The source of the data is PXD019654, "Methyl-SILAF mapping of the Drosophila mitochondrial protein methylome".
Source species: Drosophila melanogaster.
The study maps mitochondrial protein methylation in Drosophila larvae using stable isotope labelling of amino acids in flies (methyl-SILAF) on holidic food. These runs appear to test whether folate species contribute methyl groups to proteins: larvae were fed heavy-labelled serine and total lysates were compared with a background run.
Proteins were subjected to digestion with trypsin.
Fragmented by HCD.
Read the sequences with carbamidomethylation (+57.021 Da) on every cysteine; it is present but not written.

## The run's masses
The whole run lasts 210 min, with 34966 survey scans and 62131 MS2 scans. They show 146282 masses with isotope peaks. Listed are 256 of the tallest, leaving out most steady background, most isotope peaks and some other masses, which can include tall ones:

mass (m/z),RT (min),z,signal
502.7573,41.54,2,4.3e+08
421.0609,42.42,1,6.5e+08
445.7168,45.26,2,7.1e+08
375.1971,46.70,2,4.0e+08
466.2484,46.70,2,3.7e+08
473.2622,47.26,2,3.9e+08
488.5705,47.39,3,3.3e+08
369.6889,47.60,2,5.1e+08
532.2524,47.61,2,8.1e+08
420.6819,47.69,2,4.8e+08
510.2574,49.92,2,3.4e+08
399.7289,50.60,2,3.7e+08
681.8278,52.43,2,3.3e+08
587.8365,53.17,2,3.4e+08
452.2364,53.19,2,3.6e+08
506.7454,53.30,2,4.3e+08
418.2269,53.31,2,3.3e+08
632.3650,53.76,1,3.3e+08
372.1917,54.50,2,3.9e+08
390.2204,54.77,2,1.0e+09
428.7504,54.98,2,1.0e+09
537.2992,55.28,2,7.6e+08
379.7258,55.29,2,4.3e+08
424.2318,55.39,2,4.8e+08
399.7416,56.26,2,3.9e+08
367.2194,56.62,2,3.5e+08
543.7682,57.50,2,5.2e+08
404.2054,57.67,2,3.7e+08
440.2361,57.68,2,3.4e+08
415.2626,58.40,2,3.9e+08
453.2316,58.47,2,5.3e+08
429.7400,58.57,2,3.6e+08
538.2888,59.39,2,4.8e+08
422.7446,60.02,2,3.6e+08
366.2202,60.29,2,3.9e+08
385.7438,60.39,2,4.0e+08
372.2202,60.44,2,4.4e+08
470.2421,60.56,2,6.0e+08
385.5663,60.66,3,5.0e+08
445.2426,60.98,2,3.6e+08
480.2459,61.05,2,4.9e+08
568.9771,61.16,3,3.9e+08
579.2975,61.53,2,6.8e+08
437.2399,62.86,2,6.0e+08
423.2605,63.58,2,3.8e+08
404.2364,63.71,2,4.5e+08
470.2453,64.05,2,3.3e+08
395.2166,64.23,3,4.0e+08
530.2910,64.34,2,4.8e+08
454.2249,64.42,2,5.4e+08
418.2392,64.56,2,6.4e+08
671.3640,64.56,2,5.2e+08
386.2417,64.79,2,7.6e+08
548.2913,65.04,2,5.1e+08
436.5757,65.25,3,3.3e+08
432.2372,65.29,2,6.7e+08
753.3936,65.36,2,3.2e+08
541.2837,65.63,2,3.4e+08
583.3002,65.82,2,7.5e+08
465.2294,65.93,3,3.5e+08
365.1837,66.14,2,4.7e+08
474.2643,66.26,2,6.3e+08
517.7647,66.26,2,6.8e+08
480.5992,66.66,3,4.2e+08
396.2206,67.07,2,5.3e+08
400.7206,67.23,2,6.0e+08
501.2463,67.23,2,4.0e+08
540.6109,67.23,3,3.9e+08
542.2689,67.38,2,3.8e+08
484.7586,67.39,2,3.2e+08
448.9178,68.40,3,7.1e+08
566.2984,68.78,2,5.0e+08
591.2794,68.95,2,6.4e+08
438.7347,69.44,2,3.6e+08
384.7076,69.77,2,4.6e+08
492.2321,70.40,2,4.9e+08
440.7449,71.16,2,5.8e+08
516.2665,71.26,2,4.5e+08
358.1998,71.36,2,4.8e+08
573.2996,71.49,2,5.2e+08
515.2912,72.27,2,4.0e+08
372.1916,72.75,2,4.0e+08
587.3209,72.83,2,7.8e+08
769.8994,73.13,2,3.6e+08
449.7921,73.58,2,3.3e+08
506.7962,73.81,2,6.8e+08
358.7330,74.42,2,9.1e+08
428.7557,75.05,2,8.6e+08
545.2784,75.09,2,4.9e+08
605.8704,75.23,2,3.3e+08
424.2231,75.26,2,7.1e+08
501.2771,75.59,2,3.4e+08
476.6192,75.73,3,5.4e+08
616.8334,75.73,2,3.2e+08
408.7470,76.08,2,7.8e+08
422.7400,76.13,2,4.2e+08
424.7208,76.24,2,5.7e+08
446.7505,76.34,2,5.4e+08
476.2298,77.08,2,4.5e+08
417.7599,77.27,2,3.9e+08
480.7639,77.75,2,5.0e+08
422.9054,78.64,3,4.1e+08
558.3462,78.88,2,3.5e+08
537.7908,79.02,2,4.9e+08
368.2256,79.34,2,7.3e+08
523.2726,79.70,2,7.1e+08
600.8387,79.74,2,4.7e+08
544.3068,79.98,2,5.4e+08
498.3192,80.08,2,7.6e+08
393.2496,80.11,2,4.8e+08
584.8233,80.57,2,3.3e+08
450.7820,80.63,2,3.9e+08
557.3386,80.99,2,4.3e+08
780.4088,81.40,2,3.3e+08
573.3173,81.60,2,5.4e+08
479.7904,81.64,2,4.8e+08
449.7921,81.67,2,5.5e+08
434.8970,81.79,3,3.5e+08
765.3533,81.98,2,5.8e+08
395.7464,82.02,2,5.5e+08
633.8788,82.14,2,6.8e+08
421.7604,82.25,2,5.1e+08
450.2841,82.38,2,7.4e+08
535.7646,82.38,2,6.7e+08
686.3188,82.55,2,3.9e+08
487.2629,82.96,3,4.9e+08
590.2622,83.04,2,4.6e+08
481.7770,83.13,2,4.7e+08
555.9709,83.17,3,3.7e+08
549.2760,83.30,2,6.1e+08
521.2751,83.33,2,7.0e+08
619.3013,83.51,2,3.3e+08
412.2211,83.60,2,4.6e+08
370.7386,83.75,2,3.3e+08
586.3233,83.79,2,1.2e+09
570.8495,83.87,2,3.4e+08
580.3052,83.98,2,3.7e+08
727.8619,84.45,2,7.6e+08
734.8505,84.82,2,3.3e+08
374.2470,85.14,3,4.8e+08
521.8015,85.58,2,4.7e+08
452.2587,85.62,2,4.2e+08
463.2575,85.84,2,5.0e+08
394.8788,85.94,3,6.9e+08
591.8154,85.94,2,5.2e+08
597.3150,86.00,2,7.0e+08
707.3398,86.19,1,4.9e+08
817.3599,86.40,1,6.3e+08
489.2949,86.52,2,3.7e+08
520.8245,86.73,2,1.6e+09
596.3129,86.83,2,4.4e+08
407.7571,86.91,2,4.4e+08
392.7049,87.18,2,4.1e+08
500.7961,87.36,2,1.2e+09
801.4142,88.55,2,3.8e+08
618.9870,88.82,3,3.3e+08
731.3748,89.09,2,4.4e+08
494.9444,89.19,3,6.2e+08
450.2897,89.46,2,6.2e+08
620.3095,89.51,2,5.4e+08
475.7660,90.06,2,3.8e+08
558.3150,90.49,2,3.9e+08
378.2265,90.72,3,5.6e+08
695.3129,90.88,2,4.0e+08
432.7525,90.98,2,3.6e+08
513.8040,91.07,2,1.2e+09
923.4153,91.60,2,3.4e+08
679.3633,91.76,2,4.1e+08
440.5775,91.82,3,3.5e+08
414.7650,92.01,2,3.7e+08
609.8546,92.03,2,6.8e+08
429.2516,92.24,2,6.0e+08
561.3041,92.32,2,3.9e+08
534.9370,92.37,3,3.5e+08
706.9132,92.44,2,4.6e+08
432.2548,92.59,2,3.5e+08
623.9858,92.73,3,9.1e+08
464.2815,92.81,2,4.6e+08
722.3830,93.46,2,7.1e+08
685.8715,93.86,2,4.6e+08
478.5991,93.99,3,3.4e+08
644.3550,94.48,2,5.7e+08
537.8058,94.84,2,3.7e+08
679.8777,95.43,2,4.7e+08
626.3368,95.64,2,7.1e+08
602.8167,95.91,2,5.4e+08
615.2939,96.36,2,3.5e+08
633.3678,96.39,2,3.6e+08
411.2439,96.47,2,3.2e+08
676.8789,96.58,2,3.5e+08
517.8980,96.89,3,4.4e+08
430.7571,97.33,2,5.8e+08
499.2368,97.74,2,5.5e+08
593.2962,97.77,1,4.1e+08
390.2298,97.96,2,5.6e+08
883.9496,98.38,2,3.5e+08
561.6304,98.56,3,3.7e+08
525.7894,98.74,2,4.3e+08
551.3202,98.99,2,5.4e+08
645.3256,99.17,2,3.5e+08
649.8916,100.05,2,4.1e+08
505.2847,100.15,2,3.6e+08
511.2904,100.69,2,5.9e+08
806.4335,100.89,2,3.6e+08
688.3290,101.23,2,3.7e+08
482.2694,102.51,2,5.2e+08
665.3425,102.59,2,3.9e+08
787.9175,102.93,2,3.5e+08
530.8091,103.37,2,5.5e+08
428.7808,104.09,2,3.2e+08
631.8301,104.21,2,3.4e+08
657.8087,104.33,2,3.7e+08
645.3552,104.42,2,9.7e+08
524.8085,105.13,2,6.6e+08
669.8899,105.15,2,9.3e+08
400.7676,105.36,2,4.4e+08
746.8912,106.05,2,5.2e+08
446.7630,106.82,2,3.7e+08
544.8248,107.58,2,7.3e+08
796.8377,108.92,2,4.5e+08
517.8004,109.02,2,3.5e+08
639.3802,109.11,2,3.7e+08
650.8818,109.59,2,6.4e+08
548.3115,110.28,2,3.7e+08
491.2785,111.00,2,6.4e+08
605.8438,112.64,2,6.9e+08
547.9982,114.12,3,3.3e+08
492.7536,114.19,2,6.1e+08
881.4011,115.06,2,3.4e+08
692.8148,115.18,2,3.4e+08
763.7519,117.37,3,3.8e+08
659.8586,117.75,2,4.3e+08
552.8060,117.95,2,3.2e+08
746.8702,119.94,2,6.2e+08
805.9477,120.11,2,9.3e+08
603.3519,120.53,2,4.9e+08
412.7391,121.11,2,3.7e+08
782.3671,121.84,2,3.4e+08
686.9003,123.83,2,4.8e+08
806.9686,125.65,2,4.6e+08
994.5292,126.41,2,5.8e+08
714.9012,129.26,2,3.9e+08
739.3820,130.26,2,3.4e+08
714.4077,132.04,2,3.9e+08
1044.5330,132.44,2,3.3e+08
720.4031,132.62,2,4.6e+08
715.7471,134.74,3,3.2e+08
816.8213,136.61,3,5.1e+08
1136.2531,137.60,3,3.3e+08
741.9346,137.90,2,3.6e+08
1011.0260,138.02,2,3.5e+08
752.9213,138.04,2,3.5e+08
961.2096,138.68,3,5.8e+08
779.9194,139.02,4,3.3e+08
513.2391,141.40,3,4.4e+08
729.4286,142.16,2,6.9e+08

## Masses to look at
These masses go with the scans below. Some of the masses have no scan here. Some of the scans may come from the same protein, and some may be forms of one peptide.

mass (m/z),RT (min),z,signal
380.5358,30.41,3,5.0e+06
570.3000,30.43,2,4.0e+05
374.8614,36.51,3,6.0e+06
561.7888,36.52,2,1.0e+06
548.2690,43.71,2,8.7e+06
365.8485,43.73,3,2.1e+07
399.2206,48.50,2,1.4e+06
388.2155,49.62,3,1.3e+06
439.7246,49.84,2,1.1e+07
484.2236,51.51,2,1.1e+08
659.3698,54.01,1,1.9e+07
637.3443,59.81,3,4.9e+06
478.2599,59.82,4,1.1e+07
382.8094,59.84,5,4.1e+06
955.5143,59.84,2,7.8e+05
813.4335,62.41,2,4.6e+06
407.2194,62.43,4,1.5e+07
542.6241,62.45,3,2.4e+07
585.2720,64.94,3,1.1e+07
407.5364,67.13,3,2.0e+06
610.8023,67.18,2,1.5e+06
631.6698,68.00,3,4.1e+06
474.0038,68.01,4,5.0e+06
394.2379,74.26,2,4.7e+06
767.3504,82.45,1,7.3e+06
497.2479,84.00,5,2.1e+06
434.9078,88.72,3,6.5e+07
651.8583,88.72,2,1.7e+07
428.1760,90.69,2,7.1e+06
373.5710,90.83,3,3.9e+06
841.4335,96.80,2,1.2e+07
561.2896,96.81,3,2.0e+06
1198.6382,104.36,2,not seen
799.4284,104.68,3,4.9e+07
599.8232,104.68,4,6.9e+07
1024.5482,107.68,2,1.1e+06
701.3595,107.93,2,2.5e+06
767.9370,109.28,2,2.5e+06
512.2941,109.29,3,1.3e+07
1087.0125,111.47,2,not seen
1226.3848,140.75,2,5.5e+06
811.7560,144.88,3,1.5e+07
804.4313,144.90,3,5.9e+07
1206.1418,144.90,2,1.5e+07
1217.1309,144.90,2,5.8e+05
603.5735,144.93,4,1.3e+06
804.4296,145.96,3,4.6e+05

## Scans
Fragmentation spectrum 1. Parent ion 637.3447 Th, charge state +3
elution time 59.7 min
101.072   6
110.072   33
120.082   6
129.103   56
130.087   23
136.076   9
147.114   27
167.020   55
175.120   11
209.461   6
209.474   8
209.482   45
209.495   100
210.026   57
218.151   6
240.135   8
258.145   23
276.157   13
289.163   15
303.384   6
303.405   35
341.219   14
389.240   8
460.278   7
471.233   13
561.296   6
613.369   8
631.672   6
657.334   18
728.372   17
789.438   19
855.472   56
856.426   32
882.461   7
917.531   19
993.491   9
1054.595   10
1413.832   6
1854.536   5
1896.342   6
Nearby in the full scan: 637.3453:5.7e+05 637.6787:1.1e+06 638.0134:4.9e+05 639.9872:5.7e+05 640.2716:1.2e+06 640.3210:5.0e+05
Leading candidate: QRADSVAQHKDITALEK
P(correct): 99%
Source protein: NADH dehydrogenase (Ubiquinone) 13 kDa B subunit (ND-13B, Q9VTB4)
Fragment annotation: 129.103 y1-18 | 110.072 imm. H | 856.426 b8 | 147.114 y1 | 258.145 y2-18 | 130.087 y1-17 | 789.438 y7 | 917.531 y8 | 657.334 b6 | 728.372 b7 | 471.233 b4 | 276.157 y2 | 1054.595 y9 | 993.491 b9 | 389.240 y3 | 882.461 b16^2+ | 460.278 y4 | 101.072 a1 | 631.672 parent-17^3+ | 561.296 b10^2+

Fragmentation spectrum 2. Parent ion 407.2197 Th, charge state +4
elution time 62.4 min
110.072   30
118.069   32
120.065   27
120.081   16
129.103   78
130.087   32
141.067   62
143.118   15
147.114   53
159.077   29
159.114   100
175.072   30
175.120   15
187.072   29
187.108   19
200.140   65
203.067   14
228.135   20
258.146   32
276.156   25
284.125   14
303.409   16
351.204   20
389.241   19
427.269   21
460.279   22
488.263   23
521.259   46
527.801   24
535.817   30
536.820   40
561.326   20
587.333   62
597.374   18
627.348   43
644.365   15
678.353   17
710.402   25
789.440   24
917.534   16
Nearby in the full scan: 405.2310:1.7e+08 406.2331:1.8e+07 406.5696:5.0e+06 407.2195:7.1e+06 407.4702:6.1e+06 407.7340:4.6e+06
Against scan 1, the neutral mass is about 284.16 Da lighter. Recurring here: that scan's y1, y2, y3, y4, y7 and y8. Shifted by that mass: scan 1's b4 to 187.072 (b2 here).
Leading candidate: ADSVAQHKDITALEK
P(correct): 99%
Source protein: NADH dehydrogenase (Ubiquinone) 13 kDa B subunit (ND-13B, Q9VTB4)
Fragment annotation: 129.103 y1-18 | 147.114 y1 | 627.348 y11^2+ | 130.087 y1-17 | 258.146 y2-18 | 110.072 imm. H | 187.072 b2 | 159.077 a2 | 276.156 y2 | 527.801 y9^2+ | 789.440 y7 | 460.279 y4 | 561.326 y5 | 389.241 y3 | 917.534 y8

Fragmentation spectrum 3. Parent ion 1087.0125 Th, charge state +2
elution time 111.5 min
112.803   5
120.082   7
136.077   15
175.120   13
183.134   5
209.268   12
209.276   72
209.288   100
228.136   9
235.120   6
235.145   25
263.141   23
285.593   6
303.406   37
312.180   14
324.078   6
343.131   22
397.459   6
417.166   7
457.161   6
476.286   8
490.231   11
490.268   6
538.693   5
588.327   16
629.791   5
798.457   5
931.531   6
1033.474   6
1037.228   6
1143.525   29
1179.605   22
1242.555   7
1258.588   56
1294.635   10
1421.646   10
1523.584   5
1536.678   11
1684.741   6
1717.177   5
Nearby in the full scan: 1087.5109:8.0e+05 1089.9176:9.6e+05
Leading candidate: YVINFDYPQNSEDYIHR
P(correct): 99%
Source protein: ATP-dependent RNA helicase p62 (Rm62, P19109)
Fragment annotation: 1258.588 y10 | 1143.525 y9-18 | 235.145 a2 | 263.141 b2 | 588.327 y4 | 136.077 imm. Y | 312.180 y2 | 175.120 y1 | 490.231 internal-INFD | 1536.678 y12 | 1421.646 y11 | 120.082 imm. F | 490.268 b4 | 1033.474 y8 | 629.791 y10^2+

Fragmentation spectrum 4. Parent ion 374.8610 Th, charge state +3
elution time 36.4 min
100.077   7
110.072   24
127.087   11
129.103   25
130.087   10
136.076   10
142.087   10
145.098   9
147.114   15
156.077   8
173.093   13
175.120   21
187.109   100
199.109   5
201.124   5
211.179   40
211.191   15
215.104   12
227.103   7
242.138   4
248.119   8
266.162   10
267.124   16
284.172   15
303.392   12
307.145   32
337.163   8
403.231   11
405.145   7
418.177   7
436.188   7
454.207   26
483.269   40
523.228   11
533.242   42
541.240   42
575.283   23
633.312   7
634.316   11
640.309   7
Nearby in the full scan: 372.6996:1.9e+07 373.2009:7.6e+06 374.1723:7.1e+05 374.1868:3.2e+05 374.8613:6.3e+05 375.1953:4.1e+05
Leading candidate: [-17.0265]-QRADSVAQHK
P(correct): 99%
Source protein: NADH dehydrogenase (Ubiquinone) 13 kDa B subunit (ND-13B, Q9VTB4)
Fragment annotation: 541.240 b5 | 483.269 y4 | 454.207 b4 | 129.103 y1-18 | 110.072 imm. H | 147.114 y1 | 284.172 y2 | 523.228 b5-18 | 266.162 y2-18 | 130.087 y1-17 | 337.163 internal-AQH | 640.309 b6 | 242.138 y4^2+

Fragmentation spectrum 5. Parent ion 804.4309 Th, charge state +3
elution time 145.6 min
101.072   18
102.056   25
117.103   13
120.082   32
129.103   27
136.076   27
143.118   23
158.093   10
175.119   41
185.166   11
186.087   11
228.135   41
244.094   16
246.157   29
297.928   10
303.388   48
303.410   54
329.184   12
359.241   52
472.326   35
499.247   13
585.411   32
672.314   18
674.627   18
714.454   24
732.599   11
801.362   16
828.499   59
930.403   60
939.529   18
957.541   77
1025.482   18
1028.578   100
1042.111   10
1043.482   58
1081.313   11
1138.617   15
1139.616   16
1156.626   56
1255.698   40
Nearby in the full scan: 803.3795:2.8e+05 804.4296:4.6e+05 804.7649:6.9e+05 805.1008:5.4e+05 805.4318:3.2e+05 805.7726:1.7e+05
Leading candidate: AVGCGQVEELIVQAENELILAR
P(correct): 99%
Source protein: NADH dehydrogenase (Ubiquinone) 13 kDa B subunit (ND-13B, Q9VTB4)
Fragment annotation: 1028.578 y9 | 957.541 y8 | 930.403 b9 | 828.499 y7 | 1043.482 b10 | 1156.626 y10 | 359.241 y3 | 228.135 b3 | 175.119 y1 | 1255.698 y11 | 472.326 y4 | 585.411 y5 | 246.157 y2 | 102.056 imm. E | 714.454 y6 | 143.118 a2 | 939.529 y8-18 | 101.072 imm. Q | 1025.482 b10-18 | 672.314 b7 | 801.362 b8 | 244.094 internal-EN | 1139.616 y10-17 | 1138.617 y10-18 | 186.087 internal-GQ | 158.093 y1-17

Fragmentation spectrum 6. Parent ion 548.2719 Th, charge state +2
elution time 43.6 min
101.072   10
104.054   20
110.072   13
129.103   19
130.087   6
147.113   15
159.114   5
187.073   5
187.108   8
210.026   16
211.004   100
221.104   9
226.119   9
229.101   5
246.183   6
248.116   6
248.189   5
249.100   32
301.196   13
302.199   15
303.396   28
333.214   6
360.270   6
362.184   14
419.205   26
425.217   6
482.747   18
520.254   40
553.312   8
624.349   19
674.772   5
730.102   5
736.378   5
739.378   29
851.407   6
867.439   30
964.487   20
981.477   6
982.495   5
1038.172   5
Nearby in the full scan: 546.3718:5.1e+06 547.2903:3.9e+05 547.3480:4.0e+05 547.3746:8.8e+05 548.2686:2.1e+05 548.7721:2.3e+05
Leading candidate: MPQDASYRK
P(correct): 90%
Source protein: NADH dehydrogenase (Ubiquinone) 13 kDa B subunit (ND-13B, Q9VTB4)
Fragment annotation: 867.439 y7 | 739.378 y6 | 104.054 imm. M | 964.487 y8 | 624.349 y5 | 129.103 y1-18 | 482.747 y8^2+ | 147.113 y1 | 101.072 imm. Q | 553.312 y4 | 130.087 y1-17 | 425.217 y7-18^2+ | 229.101 b2

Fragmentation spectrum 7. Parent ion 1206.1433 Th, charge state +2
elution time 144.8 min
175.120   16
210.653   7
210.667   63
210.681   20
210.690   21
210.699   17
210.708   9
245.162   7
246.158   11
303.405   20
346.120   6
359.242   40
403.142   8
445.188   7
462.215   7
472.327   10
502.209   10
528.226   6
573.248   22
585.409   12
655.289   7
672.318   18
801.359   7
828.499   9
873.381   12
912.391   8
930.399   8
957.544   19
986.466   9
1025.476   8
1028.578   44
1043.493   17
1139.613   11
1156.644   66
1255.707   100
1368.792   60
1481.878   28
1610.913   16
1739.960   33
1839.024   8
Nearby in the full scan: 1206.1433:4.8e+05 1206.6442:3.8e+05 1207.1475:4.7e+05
Same neutral mass as scan 5, at another charge. Shared peaks include that scan's y3, y4, y5, y7, y8, y9, y10 and y11.
Leading candidate: AVGCGQVEELIVQAENELILAR
P(correct): 99%
Source protein: NADH dehydrogenase (Ubiquinone) 13 kDa B subunit (ND-13B, Q9VTB4)
Fragment annotation: 1255.707 y11 | 1156.644 y10 | 1368.792 y12 | 1028.578 y9 | 359.242 y3 | 1739.960 y15 | 1481.878 y13 | 573.248 b6 | 957.544 y8 | 672.318 b7 | 1043.493 b10 | 1610.913 y14 | 175.120 y1 | 585.409 y5 | 246.158 y2 | 1139.613 y10-17 | 472.327 y4 | 828.499 y7 | 930.399 b9 | 1839.024 y16 | 403.142 internal-GCGQ | 912.391 b9-18 | 1025.476 b10-18 | 655.289 b7-17 | 445.188 b5 | 801.359 b8 | 346.120 internal-CGQ

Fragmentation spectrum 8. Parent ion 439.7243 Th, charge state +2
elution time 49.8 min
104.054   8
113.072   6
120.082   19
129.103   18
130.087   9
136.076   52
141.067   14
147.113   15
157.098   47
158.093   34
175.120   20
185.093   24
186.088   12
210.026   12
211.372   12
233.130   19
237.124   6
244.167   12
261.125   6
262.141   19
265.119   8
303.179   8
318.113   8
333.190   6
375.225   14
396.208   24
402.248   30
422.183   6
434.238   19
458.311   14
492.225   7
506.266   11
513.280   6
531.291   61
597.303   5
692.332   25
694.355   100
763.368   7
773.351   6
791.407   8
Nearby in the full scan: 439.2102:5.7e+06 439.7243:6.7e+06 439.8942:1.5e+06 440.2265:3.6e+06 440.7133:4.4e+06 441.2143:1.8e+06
Leading candidate: SPYEVQR
P(correct): 99%
Source protein: ATP-dependent RNA helicase p62 (Rm62, P19109)
Fragment annotation: 694.355 y5 | 531.291 y4 | 136.076 imm. Y | 157.098 a2 | 158.093 y1-17 | 402.248 y3 | 185.093 b2 | 396.208 y6^2+ | 175.120 y1 | 233.130 internal-PY-28 | 791.407 y6 | 303.179 y2 | 513.280 y4-18 | 261.125 internal-PY
Further peaks fit a co-eluting peptide: NAGEMIDK (2+), giving 147.113 y1 | 186.088 b2 | 262.141 y2 | 375.225 y3 | 506.266 y4 | 692.332 y6 | 763.368 y7

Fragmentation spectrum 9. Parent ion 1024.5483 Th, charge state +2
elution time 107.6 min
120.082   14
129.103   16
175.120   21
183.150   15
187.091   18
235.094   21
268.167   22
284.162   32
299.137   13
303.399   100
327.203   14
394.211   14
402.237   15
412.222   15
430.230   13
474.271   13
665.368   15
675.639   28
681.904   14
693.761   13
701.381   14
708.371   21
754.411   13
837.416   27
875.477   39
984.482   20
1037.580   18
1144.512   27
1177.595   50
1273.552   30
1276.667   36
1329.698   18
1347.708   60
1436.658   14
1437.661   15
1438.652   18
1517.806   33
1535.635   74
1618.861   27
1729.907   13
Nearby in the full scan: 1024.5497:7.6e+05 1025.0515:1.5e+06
Leading candidate: ASTGLTGLAVSTNPHHTLSAL
P(correct): 90%
Source protein: NADH dehydrogenase (Ubiquinone) 13 kDa B subunit (ND-13B, Q9VTB4)
Fragment annotation: 1347.708 y13 | 1177.595 y11 | 875.477 y8 | 1276.667 y12 | 1517.806 y15 | 1618.861 y16 | 1329.698 y13-18 | 412.222 b5-18 | 402.237 a5 | 701.381 b8 | 430.230 b5 | 754.411 b9-18 | 299.137 b4-18

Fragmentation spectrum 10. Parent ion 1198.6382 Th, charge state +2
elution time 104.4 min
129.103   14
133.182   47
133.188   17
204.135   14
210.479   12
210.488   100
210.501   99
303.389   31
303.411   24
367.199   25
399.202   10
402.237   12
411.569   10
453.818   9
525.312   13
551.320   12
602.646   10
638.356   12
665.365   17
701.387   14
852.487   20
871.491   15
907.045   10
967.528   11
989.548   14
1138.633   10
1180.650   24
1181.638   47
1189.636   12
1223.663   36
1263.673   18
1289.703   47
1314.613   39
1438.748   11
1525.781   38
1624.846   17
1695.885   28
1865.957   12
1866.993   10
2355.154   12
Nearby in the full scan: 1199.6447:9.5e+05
Against scan 9, this peptide measures about 348.18 Da heavier. Shared peaks include scan 9's b8. Moved by the same mass: that scan's y8 to 1223.663 (y11 here), y11 to 1525.781 (y14 here), y12 to 1624.846 (y15 here), y13 to 1695.885 (y16 here).
Leading candidate: ASTGLTGLAVSTNPHHTLSALYGK
P(correct): 99%
Source protein: NADH dehydrogenase (Ubiquinone) 13 kDa B subunit (ND-13B, Q9VTB4)
Fragment annotation: 1525.781 y14 | 1223.663 y11 | 1695.885 y16 | 367.199 y3 | 852.487 y8 | 1624.846 y15 | 871.491 b10 | 129.103 y1-18 | 701.387 b8 | 989.548 y9 | 204.135 y2 | 638.356 y6 | 1189.636 parent-18^2+ | 551.320 y5 | 1438.748 y13

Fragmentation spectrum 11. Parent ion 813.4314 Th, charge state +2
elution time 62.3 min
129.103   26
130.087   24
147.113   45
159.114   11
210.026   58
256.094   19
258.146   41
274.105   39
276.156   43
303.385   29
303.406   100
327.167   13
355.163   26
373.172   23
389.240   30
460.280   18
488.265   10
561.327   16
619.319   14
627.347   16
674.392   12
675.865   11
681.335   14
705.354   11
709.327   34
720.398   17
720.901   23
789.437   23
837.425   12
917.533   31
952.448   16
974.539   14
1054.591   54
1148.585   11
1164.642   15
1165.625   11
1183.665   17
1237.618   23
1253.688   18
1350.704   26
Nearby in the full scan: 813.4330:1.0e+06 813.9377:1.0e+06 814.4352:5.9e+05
The same neutral mass as scan 2, in a different charge state and at about the same time. Recurring here: scan 2's y1, y2, y3, y4, y5, y7, y8 and y11^2+.
Leading candidate: ADSVAQHKDITALEK
P(correct): 99%
Source protein: NADH dehydrogenase (Ubiquinone) 13 kDa B subunit (ND-13B, Q9VTB4)
Fragment annotation: 1054.591 y9 | 147.113 y1 | 276.156 y2 | 258.146 y2-18 | 274.105 b3 | 709.327 b7 | 917.533 y8 | 389.240 y3 | 1350.704 b13 | 129.103 y1-18 | 130.087 y1-17 | 373.172 b4 | 1237.618 b12 | 720.901 y13^2+ 13C | 789.437 y7 | 256.094 b3-18 | 1253.688 y11 | 460.280 y4 | 720.398 y13^2+ | 627.347 y11^2+ | 561.327 y5 | 952.448 b9 | 1164.642 y10-18 | 681.335 a7 | 619.319 b12^2+ | 837.425 b8 | 1165.625 y10-17

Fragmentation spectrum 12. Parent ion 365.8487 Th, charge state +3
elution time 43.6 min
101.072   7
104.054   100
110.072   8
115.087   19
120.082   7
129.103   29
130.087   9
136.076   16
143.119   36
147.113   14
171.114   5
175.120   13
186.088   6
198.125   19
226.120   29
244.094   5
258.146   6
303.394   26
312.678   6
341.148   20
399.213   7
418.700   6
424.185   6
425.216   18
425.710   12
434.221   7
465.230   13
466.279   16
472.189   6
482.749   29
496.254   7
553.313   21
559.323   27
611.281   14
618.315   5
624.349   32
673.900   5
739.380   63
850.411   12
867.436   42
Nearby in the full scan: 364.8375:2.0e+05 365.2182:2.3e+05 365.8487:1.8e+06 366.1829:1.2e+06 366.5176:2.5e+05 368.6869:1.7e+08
Same neutral mass as scan 6, at another charge and at about the same time. The peaks in common include that scan's y1, y4, y5, y6, y7 and y8^2+.
Leading candidate: MPQDASYRK
P(correct): 99%
Source protein: NADH dehydrogenase (Ubiquinone) 13 kDa B subunit (ND-13B, Q9VTB4)
Fragment annotation: 104.054 imm. M | 739.380 y6 | 867.436 y7 | 624.349 y5 | 129.103 y1-18 | 226.120 internal-PQ | 482.749 y8^2+ | 553.313 y4 | 341.148 internal-PQD | 198.125 internal-PQ-28 | 425.216 y7-18^2+ | 466.279 y3 | 136.076 imm. Y | 147.113 y1 | 425.710 y7-17^2+ | 850.411 y7-17 | 130.087 y1-17 | 101.072 imm. Q | 434.221 y7^2+ | 472.189 b4 | 312.678 y5^2+ | 244.094 internal-QD

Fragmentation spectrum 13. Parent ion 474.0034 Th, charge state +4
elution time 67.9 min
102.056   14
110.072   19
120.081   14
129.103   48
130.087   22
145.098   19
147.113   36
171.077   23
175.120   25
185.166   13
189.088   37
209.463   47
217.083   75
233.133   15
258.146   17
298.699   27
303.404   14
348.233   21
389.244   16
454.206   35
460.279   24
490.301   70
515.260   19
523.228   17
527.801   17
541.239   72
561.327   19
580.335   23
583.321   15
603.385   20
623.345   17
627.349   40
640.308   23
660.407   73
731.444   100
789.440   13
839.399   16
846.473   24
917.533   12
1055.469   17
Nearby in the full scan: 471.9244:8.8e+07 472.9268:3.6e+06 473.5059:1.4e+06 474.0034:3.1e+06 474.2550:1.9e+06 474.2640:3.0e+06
Against scan 1, the neutral mass is about 17.03 Da lighter. Shared peaks include that scan's y1, y3, y4, y7 and y8. Moved by the same mass: that scan's b4 to 454.206, b6 to 640.308, b8 to 839.399.
Leading candidate: [-17.0265]-QRADSVAQHKDITALEK
P(correct): 99%
Source protein: NADH dehydrogenase (Ubiquinone) 13 kDa B subunit (ND-13B, Q9VTB4)
Fragment annotation: 541.239 b5 | 129.103 y1-18 | 627.349 y11^2+ | 147.113 y1 | 454.206 b4 | 460.279 y4 | 640.308 b6 | 130.087 y1-17 | 110.072 imm. H | 561.327 y5 | 523.228 b5-18 | 527.801 y9^2+ | 258.146 y2-18 | 389.244 y3 | 839.399 b8 | 583.321 y10-17^2+ | 102.056 imm. E | 789.440 y7 | 917.533 y8

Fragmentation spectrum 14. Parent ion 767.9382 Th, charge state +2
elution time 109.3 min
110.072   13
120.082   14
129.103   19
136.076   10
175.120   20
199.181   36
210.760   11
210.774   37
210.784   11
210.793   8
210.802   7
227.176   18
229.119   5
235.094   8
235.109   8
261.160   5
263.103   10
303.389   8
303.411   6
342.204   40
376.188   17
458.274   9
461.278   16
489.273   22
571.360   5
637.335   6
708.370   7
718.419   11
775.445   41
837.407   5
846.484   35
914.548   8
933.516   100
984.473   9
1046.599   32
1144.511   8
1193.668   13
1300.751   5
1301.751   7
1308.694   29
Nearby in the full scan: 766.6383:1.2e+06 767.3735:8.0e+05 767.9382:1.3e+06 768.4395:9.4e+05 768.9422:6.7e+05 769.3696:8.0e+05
Leading candidate: LIDFLSAGSTNLKR
P(correct): 99%
Source protein: ATP-dependent RNA helicase p62 (Rm62, P19109)
Fragment annotation: 933.516 y9 | 775.445 y7 | 342.204 b3 | 199.181 a2 | 846.484 y8 | 1046.599 y10 | 1308.694 y12 | 489.273 b4 | 175.120 y1 | 227.176 b2 | 376.188 internal-IDF | 461.278 a4 | 120.082 imm. F | 1193.668 y11 | 718.419 y6 | 263.103 internal-DF | 235.109 internal-DF-28 | 229.119 internal-ID | 261.160 internal-FL

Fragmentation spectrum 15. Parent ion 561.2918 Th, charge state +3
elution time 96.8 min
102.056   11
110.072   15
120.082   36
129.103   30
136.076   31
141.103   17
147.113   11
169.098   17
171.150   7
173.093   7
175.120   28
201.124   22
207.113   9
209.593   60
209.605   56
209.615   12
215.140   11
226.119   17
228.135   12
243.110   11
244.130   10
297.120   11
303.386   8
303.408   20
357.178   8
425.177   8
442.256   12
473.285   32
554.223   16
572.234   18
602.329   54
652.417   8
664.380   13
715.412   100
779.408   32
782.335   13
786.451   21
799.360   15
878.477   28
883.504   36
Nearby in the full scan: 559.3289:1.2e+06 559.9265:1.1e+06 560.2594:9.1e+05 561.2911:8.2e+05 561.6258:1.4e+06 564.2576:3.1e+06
Leading candidate: EANQEINPALENLAR
P(correct): 99%
Source protein: ATP-dependent RNA helicase p62 (Rm62, P19109)
Fragment annotation: 715.412 y6 | 602.329 y5 | 883.504 y8 | 473.285 y4 | 175.120 y1 | 786.451 y7 | 572.234 b5 | 141.103 internal-PA-28 | 169.098 internal-PA | 554.223 b5-18 | 799.360 b7 | 782.335 b7-17 | 228.135 internal-IN | 442.256 y8^2+ | 243.110 internal-NQ | 297.120 b3-18 | 102.056 a1 | 425.177 b4-18 | 357.178 internal-EIN | 173.093 a2

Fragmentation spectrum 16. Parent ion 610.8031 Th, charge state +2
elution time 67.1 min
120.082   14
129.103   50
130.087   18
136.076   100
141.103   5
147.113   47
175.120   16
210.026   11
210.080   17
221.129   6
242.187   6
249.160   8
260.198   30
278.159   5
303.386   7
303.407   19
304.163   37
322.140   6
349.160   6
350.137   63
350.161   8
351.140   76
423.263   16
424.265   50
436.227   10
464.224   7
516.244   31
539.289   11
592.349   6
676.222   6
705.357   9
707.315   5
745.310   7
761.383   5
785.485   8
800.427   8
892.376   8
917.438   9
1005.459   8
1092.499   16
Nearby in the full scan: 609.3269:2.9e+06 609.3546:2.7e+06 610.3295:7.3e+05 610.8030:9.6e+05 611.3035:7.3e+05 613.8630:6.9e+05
Leading candidate: KSLFNDPDER
P(correct): 99%
Source protein: ATP-dependent RNA helicase p62 (Rm62, P19109)
Fragment annotation: 304.163 y2 | 516.244 y4 | 175.120 y1 | 1092.499 y9 | 120.082 imm. F | 917.438 b8 | 705.357 b6 | 1005.459 y8 | 892.376 y7 | 745.310 y6

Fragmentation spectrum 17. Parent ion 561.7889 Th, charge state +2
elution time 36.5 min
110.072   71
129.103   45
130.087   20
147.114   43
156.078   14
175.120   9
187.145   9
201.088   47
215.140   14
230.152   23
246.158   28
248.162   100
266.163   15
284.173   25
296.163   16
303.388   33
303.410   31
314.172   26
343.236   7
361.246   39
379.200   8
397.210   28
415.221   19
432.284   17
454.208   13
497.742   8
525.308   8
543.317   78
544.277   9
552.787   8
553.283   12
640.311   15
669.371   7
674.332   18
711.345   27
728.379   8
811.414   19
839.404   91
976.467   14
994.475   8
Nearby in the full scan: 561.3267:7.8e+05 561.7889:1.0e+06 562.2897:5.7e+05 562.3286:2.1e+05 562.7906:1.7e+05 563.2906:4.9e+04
The same neutral mass as scan 4, at another charge and at about the same time. The peaks in common include scan 4's b4, b6, y1 and y2.
Leading candidate: [-17.0265]-QRADSVAQHK
P(correct): 99%
Source protein: NADH dehydrogenase (Ubiquinone) 13 kDa B subunit (ND-13B, Q9VTB4)
Fragment annotation: 839.404 b8 | 110.072 imm. H | 129.103 y1-18 | 147.114 y1 | 711.345 b7 | 284.173 y2 | 130.087 y1-17 | 811.414 a8 | 266.163 y2-18 | 640.311 b6 | 976.467 b9 | 454.208 b4 | 552.787 parent-18^2+ | 669.371 y6

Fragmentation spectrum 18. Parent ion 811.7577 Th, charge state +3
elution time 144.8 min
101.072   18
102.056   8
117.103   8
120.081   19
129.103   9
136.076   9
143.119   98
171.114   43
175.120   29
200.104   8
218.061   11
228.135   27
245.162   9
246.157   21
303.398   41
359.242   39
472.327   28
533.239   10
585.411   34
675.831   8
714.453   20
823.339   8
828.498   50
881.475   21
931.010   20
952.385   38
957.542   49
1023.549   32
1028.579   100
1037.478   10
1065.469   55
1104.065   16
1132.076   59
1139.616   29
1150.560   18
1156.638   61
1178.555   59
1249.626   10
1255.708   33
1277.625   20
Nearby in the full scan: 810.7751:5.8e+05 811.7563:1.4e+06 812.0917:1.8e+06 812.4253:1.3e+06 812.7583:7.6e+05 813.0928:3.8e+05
Compared with scan 7, the neutral mass is about 21.98 Da heavier. Shared peaks include that scan's y3, y4, y5, y7, y8, y9, y10 and y11. Shifted by that mass: scan 7's b8 to 823.339, b9 to 952.385, b10 to 1065.469.
Leading candidate: AVGCGQVEELIVQAENELILAR plus a sodium ion in place of a proton (+21.982 Da), site not determined
P(correct): 90%
Source protein: NADH dehydrogenase (Ubiquinone) 13 kDa B subunit (ND-13B, Q9VTB4)
Fragment annotation: 1028.579 y9 | 143.119 a2 | 1156.638 y10 | 1178.555 b11 | 1132.076 y20^2+ | 1065.469 b10 | 828.498 y7 | 957.542 y8 | 171.114 b2 | 359.242 y3 | 952.385 b9 | 585.411 y5 | 1255.708 y11 | 1023.549 y18^2+ | 175.120 y1 | 1139.616 y10-17 | 472.327 y4 | 228.135 b3 | 881.475 y15^2+ | 246.157 y2 | 714.453 y6 | 1277.625 b12 | 931.010 y16^2+ | 101.072 imm. Q | 1150.560 a11 | 218.061 internal-GC | 1249.626 a12 | 1037.478 a10 | 823.339 b8 | 200.104 internal-QA | 102.056 imm. E

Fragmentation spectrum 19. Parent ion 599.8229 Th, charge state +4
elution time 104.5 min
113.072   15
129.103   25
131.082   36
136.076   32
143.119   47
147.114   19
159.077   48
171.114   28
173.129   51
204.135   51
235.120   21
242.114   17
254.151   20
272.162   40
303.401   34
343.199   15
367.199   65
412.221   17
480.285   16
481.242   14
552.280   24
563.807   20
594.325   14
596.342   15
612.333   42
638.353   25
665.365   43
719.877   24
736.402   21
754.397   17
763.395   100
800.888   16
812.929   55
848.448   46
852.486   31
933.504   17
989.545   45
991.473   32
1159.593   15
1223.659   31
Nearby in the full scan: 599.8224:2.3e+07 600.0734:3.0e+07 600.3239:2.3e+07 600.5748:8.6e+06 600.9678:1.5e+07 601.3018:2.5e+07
The same neutral mass as scan 10, in a different charge state and at about the same time. Shared peaks include scan 10's y2, y3, y6, y8, y9 and y11.
Leading candidate: ASTGLTGLAVSTNPHHTLSALYGK
P(correct): 99%
Source protein: NADH dehydrogenase (Ubiquinone) 13 kDa B subunit (ND-13B, Q9VTB4)
Fragment annotation: 763.395 y14^2+ | 367.199 y3 | 812.929 y15^2+ | 204.135 y2 | 159.077 b2 | 143.119 internal-GL-28 | 848.448 y16^2+ | 989.545 y9 | 612.333 y11^2+ | 272.162 internal-TGL | 131.082 a2 | 136.076 imm. Y | 1223.659 y11 | 852.486 y8 | 171.114 internal-GL | 129.103 y1-18 | 638.353 y6 | 719.877 y13^2+ | 235.120 internal-PH | 563.807 y10^2+ | 254.151 internal-TGL-18 | 147.114 y1 | 242.114 b3-18 | 412.221 b5-18 | 933.504 y18^2+ | 480.285 y4 | 343.199 internal-TGLA

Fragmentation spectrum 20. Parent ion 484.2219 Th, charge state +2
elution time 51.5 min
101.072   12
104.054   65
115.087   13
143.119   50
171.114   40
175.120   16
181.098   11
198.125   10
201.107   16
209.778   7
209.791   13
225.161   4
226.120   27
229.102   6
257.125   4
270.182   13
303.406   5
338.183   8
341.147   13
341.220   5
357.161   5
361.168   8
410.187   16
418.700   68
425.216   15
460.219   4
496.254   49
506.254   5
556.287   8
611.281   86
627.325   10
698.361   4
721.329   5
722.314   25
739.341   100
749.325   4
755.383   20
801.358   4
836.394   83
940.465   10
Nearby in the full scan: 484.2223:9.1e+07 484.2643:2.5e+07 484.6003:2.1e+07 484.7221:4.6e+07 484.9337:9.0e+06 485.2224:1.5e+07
Against scan 12, this peptide measures about 128.10 Da lighter. Shifted by that mass: that scan's y3 to 338.183 (y2 here), y4 to 425.216 (y3 here), y5 to 496.254 (y4 here), y6 to 611.281 (y5 here), y7 to 739.341 (y6 here).
Leading candidate: MPQDASYR
P(correct): 99%
Source protein: NADH dehydrogenase (Ubiquinone) 13 kDa B subunit (ND-13B, Q9VTB4)
Fragment annotation: 739.341 y6 | 611.281 y5 | 836.394 y7 | 418.700 y7^2+ | 104.054 imm. M | 496.254 y4 | 226.120 internal-PQ | 722.314 y6-17 | 410.187 y7-17^2+ | 201.107 a2 | 175.120 y1 | 425.216 y3 | 341.147 internal-PQD | 101.072 imm. Q | 198.125 internal-PQ-28 | 361.168 y6-18^2+ | 338.183 y2 | 229.102 b2 | 357.161 b3 | 721.329 y6-18
Further peaks fit a co-eluting peptide: AVVAVAGQGAAASNHK (3+), giving 171.114 b2 | 270.182 b3 | 341.220 b4 | 556.287 y5 | 627.325 y6 | 698.361 y7 | 755.383 y8 | 940.465 y10

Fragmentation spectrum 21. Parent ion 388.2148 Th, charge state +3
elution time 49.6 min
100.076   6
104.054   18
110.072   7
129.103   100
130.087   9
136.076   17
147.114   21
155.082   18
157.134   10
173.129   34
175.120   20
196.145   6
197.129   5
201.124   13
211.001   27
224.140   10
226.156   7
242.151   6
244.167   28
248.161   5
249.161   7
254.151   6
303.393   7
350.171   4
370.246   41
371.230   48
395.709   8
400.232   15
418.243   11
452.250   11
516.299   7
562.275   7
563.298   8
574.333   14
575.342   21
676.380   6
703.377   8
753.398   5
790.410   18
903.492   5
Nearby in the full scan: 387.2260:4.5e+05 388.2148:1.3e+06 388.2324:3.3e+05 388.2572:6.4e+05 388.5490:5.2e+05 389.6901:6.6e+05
Leading candidate: MKLSEGVKDR
P(correct): 99%
Source protein: Mitochondrial import receptor subunit TOM7 homolog (Tom7, Q7K036)
Fragment annotation: 175.120 y1 | 104.054 imm. M | 790.410 y7 | 400.232 y3-18 | 574.333 y5 | 418.243 y3 | 452.250 y8^2+ | 703.377 y6 | 395.709 y7^2+ | 516.299 y9^2+ | 903.492 y8

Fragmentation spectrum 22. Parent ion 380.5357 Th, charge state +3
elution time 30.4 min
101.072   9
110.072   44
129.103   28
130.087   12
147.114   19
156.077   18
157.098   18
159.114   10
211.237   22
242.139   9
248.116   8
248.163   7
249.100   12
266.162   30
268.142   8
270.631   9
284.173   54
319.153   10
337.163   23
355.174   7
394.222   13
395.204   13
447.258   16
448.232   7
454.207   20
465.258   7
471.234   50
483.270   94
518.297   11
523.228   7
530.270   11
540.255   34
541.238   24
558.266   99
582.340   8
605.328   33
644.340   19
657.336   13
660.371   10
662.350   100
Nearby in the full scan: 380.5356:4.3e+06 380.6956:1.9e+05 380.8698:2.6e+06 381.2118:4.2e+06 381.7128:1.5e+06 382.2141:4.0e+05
Against scan 17, this peptide measures about 17.02 Da heavier. Recurring here: scan 17's y1 and y2. Moved by the same mass: scan 17's b4 to 471.234, b6 to 657.336.
Leading candidate: QRADSVAQHK
P(correct): 99%
Source protein: NADH dehydrogenase (Ubiquinone) 13 kDa B subunit (ND-13B, Q9VTB4)
Fragment annotation: 558.266 b5 | 483.270 y4 | 284.173 y2 | 471.234 b4 | 110.072 imm. H | 540.255 b5-18 | 266.162 y2-18 | 129.103 y1-18 | 541.238 b5-17 | 337.163 internal-AQH | 454.207 b4-17 | 147.114 y1 | 394.222 y3-18 | 395.204 y3-17 | 657.336 b6 | 130.087 y1-17 | 530.270 a5 | 242.139 y4^2+ | 270.631 b5-18^2+ | 101.072 a1 | 582.340 y5 | 268.142 b2-17 | 465.258 y4-18
Further peaks fit a co-eluting peptide: VGSAAQTK (2+), giving 157.098 b2 | 248.163 y2 | 447.258 y4 | 518.297 y5 | 605.328 y6 | 662.350 y7

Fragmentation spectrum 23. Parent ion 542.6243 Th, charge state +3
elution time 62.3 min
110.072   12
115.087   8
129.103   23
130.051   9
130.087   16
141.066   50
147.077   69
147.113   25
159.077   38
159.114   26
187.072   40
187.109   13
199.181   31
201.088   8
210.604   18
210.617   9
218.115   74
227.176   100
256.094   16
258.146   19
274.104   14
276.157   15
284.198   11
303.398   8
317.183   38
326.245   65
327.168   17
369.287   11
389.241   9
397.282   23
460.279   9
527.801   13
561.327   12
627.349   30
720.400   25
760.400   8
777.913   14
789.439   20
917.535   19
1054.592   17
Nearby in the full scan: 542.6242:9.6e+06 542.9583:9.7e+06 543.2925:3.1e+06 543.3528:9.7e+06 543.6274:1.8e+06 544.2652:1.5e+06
Same neutral mass as scan 2, at another charge and at about the same time. Recurring here: that scan's y2, y3, y4, y5, y7, y8, y9^2+ and y11^2+.
Leading candidate: ADSVAQHKDITALEK
P(correct): 99%
Source protein: NADH dehydrogenase (Ubiquinone) 13 kDa B subunit (ND-13B, Q9VTB4)
Fragment annotation: 187.072 b2 | 159.077 a2 | 627.349 y11^2+ | 720.400 y13^2+ | 147.113 y1 | 129.103 y1-18 | 789.439 y7 | 258.146 y2-18 | 917.535 y8 | 1054.592 y9 | 256.094 b3-18 | 130.087 y1-17 | 276.157 y2 | 777.913 y14^2+ | 274.104 b3 | 527.801 y9^2+ | 561.327 y5 | 110.072 imm. H | 389.241 y3 | 460.279 y4

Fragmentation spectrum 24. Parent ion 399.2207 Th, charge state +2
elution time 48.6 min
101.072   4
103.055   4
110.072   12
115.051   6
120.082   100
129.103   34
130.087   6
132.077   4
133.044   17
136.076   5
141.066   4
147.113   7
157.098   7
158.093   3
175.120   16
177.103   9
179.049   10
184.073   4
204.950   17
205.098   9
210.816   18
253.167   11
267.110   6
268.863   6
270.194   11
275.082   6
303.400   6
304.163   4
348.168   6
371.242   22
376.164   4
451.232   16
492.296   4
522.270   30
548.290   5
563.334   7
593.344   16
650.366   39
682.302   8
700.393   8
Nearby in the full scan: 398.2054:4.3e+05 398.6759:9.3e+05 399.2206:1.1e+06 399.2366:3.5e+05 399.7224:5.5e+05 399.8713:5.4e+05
Leading candidate: FGGGGFKK
P(correct): 95%
Source protein: ATP-dependent RNA helicase p62 (Rm62, P19109)
Fragment annotation: 120.082 imm. F | 650.366 y7 | 129.103 y1-18 | 593.344 y6 | 205.098 b2 | 177.103 a2 | 147.113 y1 | 348.168 a5 | 130.087 y1-17 | 376.164 b5

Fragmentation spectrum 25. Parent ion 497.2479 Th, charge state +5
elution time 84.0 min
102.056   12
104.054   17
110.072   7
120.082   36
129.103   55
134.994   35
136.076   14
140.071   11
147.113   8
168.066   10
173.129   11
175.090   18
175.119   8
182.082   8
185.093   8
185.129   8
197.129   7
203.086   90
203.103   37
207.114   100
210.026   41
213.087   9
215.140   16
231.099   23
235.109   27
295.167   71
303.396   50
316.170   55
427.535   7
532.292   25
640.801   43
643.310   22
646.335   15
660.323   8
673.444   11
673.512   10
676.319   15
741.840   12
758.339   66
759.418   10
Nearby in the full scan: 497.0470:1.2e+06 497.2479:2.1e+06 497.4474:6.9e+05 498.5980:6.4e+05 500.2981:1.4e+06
Leading candidate: TEEIKIEGVMAPHDRDFGHSGR isolated at M+1
P(correct): 90%
Source protein: ATP-dependent RNA helicase p62 (Rm62, P19109)
Fragment annotation: 640.801 y11^2+ | 203.103 a2 | 120.082 imm. F | 231.099 b2 | 104.054 imm. M | 676.319 y12^2+ | 741.840 y13^2+ | 102.056 imm. E | 213.087 b2-18 | 660.323 y6 | 175.119 y1 | 110.072 imm. H | 427.535 y11^3+

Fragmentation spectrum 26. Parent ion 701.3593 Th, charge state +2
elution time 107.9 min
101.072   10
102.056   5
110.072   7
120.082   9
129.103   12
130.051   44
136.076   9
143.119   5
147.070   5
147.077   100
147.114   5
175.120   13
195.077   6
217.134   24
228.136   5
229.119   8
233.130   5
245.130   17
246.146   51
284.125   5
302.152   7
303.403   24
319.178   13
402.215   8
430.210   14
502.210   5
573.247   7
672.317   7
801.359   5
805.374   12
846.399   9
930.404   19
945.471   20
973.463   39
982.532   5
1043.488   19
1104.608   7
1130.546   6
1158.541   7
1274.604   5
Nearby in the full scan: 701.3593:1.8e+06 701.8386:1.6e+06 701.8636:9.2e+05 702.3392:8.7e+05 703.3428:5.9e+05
Compared with scan 5, this peptide measures about 1009.57 Da lighter. Recurring here: that scan's b3, b7, b8, b9 and b10.
Leading candidate: AVGCGQVEELIVQ
P(correct): 99%
Source protein: NADH dehydrogenase (Ubiquinone) 13 kDa B subunit (ND-13B, Q9VTB4)
Fragment annotation: 147.077 y1 | 246.146 y2 | 130.051 y1-17 | 930.404 b9 | 1043.488 b10 | 101.072 imm. Q | 229.119 y2-17 | 573.247 b6 | 672.317 b7 | 228.136 b3 | 801.359 b8 | 102.056 imm. E | 143.119 a2

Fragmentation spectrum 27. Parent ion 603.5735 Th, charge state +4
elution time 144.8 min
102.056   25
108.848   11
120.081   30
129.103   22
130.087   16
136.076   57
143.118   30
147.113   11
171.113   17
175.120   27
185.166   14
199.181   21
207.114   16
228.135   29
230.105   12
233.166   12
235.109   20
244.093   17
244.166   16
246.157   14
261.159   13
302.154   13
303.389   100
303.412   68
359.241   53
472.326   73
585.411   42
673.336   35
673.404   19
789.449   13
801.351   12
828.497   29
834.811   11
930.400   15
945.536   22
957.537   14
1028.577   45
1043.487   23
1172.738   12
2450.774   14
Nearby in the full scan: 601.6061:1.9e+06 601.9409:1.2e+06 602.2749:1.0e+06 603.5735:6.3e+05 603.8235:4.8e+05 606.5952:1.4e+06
The same neutral mass as scan 5, in a different charge state. The peaks in common include that scan's y1, y2, y3, y4, y5, y7, y8 and y9.
Leading candidate: AVGCGQVEELIVQAENELILAR
P(correct): 99%
Source protein: NADH dehydrogenase (Ubiquinone) 13 kDa B subunit (ND-13B, Q9VTB4)
Fragment annotation: 472.326 y4 | 359.241 y3 | 1028.577 y9 | 585.411 y5 | 143.118 a2 | 228.135 b3 | 828.497 y7 | 175.120 y1 | 102.056 imm. E | 1043.487 b10 | 171.113 b2 | 244.093 internal-EN | 930.400 b9 | 246.157 y2 | 957.537 y8

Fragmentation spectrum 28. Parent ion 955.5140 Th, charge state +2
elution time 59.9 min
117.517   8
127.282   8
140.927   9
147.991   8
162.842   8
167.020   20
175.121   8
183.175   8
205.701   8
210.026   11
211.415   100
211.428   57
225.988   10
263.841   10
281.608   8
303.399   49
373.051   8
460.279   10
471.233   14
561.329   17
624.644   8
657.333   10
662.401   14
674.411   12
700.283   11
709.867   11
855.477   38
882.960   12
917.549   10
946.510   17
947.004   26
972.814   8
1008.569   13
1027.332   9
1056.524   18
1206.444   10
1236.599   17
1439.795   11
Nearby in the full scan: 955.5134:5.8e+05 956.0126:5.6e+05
Same neutral mass as scan 1, at another charge and at about the same time. Shared peaks include that scan's b4, b6 and y4.
Leading candidate: QRADSVAQHKDITALEK
P(correct): 90%
Source protein: NADH dehydrogenase (Ubiquinone) 13 kDa B subunit (ND-13B, Q9VTB4)
Fragment annotation: 947.004 parent-17^2+ | 946.510 parent-18^2+ | 561.329 y5 | 471.233 b4 | 882.960 y16-17^2+ | 674.411 y6 | 1439.795 y13 | 460.279 y4 | 657.333 b6

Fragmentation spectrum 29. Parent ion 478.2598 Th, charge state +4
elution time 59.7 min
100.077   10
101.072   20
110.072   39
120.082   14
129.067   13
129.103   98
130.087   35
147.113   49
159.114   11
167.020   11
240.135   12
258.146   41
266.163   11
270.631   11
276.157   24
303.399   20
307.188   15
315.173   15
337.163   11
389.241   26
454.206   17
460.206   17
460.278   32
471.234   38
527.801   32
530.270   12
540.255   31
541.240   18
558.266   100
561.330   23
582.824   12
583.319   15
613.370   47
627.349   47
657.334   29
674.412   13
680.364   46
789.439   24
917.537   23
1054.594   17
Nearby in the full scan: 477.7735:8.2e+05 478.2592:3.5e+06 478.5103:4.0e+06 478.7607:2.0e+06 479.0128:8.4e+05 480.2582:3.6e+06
The same neutral mass as scan 1, at another charge and at about the same time. Recurring here: scan 1's b6, y1, y2, y3, y4, y7, y8 and y9.
Leading candidate: QRADSVAQHKDITALEK
P(correct): 99%
Source protein: NADH dehydrogenase (Ubiquinone) 13 kDa B subunit (ND-13B, Q9VTB4)
Fragment annotation: 558.266 b5 | 129.103 y1-18 | 147.113 y1 | 627.349 y11^2+ | 258.146 y2-18 | 110.072 imm. H | 471.234 b4 | 130.087 y1-17 | 460.278 y4 | 527.801 y9^2+ | 540.255 b5-18 | 657.334 b6 | 389.241 y3 | 276.157 y2 | 789.439 y7 | 917.537 y8 | 561.330 y5 | 101.072 a1 | 541.240 b5-17 | 454.206 b4-17 | 1054.594 y9 | 583.319 y10-17^2+ | 674.412 y6 | 582.824 y10-18^2+ | 530.270 a5 | 337.163 internal-AQH | 270.631 b5-18^2+ | 266.163 internal-HK

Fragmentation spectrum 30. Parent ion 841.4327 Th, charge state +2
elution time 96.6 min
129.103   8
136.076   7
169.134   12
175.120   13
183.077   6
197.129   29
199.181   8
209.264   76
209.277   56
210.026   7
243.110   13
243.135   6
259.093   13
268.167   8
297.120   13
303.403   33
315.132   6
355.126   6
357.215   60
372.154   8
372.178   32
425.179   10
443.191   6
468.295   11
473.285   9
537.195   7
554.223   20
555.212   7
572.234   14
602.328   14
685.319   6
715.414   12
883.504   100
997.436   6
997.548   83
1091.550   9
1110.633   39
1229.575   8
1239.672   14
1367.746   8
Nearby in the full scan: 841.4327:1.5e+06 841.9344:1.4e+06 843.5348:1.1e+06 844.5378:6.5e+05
Same neutral mass as scan 15, in a different charge state and at about the same time. Shared peaks include that scan's b5, y1, y4, y5, y6 and y8.
Leading candidate: EANQEINPALENLAR
P(correct): 99%
Source protein: ATP-dependent RNA helicase p62 (Rm62, P19109)
Fragment annotation: 883.504 y8 | 997.548 y9 | 1110.633 y10 | 554.223 b5-18 | 572.234 b5 | 1239.672 y11 | 602.328 y5 | 243.110 internal-NQ | 175.120 y1 | 297.120 b3-18 | 715.414 y6 | 425.179 b4-18 | 473.285 y4 | 1367.746 y12 | 372.154 internal-NQE | 555.212 b5-17 | 183.077 b2-18 | 243.135 internal-EI | 685.319 b6 | 443.191 b4 | 315.132 b3

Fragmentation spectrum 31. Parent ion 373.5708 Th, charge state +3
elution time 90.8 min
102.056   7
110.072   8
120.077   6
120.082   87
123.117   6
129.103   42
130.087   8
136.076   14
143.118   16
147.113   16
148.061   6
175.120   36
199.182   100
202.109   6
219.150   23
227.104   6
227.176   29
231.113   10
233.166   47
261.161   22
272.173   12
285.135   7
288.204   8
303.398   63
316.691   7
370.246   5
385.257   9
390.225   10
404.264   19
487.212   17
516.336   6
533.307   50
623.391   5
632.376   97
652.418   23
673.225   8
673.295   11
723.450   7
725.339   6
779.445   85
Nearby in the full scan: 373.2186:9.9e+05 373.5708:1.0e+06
Leading candidate: IIIFVETKR
P(correct): 99%
Source protein: ATP-dependent RNA helicase p62 (Rm62, P19109)
Fragment annotation: 199.182 a2 | 632.376 y5 | 120.082 imm. F | 779.445 y6 | 533.307 y4 | 233.166 internal-IF-28 | 175.120 y1 | 227.176 b2 | 261.161 internal-IF | 404.264 y3 | 390.225 y6^2+ | 102.056 imm. E | 316.691 y5^2+
Further peaks fit a co-eluting peptide: VGIKAPGIIPR (3+), giving 272.173 y2 | 385.257 y3 | 623.391 b7 | 652.418 y6 | 723.450 y7

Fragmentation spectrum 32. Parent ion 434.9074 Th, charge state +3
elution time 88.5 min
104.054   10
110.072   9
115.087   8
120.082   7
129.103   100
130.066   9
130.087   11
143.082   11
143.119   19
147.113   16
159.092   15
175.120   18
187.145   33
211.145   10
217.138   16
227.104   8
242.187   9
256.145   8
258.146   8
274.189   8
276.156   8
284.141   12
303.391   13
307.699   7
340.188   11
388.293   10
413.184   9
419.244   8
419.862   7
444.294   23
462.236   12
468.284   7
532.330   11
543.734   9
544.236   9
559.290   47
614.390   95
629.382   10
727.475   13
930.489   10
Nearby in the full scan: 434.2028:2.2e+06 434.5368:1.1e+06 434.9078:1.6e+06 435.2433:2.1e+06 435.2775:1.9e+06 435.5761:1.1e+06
Leading candidate: KMLGWKPWEK
P(correct): 99%
Source protein: NADH dehydrogenase (Ubiquinone) 13 kDa B subunit (ND-13B, Q9VTB4)
Fragment annotation: 129.103 y1-18 | 559.290 y4 | 147.113 y1 | 159.092 imm. W | 462.236 y3 | 130.087 y1-17 | 930.489 y7 | 104.054 imm. M | 413.184 internal-PWE | 276.156 y2 | 258.146 y2-18

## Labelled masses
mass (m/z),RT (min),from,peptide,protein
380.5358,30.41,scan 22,QRADSVAQHK,ND-13B
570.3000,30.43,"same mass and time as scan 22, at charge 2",QRADSVAQHK,ND-13B
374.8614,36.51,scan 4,[-17.0265]-QRADSVAQHK,ND-13B
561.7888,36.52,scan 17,[-17.0265]-QRADSVAQHK,ND-13B
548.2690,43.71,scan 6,MPQDASYRK,ND-13B
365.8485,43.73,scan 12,MPQDASYRK,ND-13B
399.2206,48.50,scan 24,FGGGGFKK,Rm62
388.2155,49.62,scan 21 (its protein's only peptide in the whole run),MKLSEGVKDR,Tom7 (rests on one peptide)
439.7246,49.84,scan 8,SPYEVQR,Rm62
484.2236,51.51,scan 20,MPQDASYR,ND-13B
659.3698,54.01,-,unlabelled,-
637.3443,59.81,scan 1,QRADSVAQHKDITALEK,ND-13B
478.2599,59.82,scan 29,QRADSVAQHKDITALEK,ND-13B
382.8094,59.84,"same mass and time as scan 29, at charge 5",QRADSVAQHKDITALEK,ND-13B
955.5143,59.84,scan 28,QRADSVAQHKDITALEK,ND-13B
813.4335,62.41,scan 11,ADSVAQHKDITALEK,ND-13B
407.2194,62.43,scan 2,ADSVAQHKDITALEK,ND-13B
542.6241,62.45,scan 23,ADSVAQHKDITALEK,ND-13B
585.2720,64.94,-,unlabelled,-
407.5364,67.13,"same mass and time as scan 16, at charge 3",KSLFNDPDER,Rm62
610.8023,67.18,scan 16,KSLFNDPDER,Rm62
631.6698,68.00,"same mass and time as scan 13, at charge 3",[-17.0265]-QRADSVAQHKDITALEK,ND-13B
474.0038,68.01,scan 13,[-17.0265]-QRADSVAQHKDITALEK,ND-13B
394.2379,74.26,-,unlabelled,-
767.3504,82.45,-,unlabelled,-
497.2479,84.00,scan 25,TEEIKIEGVMAPHDRDFGHSGR isolated at M+1,Rm62
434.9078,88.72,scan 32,KMLGWKPWEK,ND-13B
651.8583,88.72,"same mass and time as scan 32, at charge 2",KMLGWKPWEK,ND-13B
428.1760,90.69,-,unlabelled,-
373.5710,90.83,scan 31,IIIFVETKR,Rm62
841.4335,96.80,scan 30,EANQEINPALENLAR,Rm62
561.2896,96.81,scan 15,EANQEINPALENLAR,Rm62
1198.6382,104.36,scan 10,ASTGLTGLAVSTNPHHTLSALYGK,ND-13B
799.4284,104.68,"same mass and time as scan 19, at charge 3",ASTGLTGLAVSTNPHHTLSALYGK,ND-13B
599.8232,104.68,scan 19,ASTGLTGLAVSTNPHHTLSALYGK,ND-13B
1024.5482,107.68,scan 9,ASTGLTGLAVSTNPHHTLSAL,ND-13B
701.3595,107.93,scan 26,AVGCGQVEELIVQ,ND-13B
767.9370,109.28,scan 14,LIDFLSAGSTNLKR,Rm62
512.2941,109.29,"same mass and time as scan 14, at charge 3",LIDFLSAGSTNLKR,Rm62
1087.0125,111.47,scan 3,YVINFDYPQNSEDYIHR,Rm62
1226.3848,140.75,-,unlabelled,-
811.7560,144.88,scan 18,"AVGCGQVEELIVQAENELILAR, carrying a sodium ion in place of a proton (+21.982 Da) at an undetermined site",ND-13B
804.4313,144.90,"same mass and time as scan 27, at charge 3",AVGCGQVEELIVQAENELILAR,ND-13B
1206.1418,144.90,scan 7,AVGCGQVEELIVQAENELILAR,ND-13B
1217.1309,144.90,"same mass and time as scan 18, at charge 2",AVGCGQVEELIVQAENELILAR + a sodium ion in place of a proton (+21.982 Da) (site open),ND-13B
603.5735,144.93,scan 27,AVGCGQVEELIVQAENELILAR,ND-13B
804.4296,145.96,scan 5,AVGCGQVEELIVQAENELILAR,ND-13B

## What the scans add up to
- Scans 1, 2, 4, 5, 6, 7, 9, 10, 11, 12, 13, 17, 18, 19, 20, 22, 23, 26, 27, 28, 29 and 32: 10 peptides of NADH dehydrogenase (Ubiquinone) 13 kDa B subunit (ND-13B, Q9VTB4). These scans cover residues 7-30, 38-46 and 54-102 of its 124 residues.
- Scans 3, 8, 14, 15, 16, 24, 25, 30 and 31: 8 peptides of ATP-dependent RNA helicase p62 (Rm62, P19109). These scans cover residues 126-157, 257-263, 415-428, 533-541, 601-617, 651-665 and 687-694 of its 719 residues.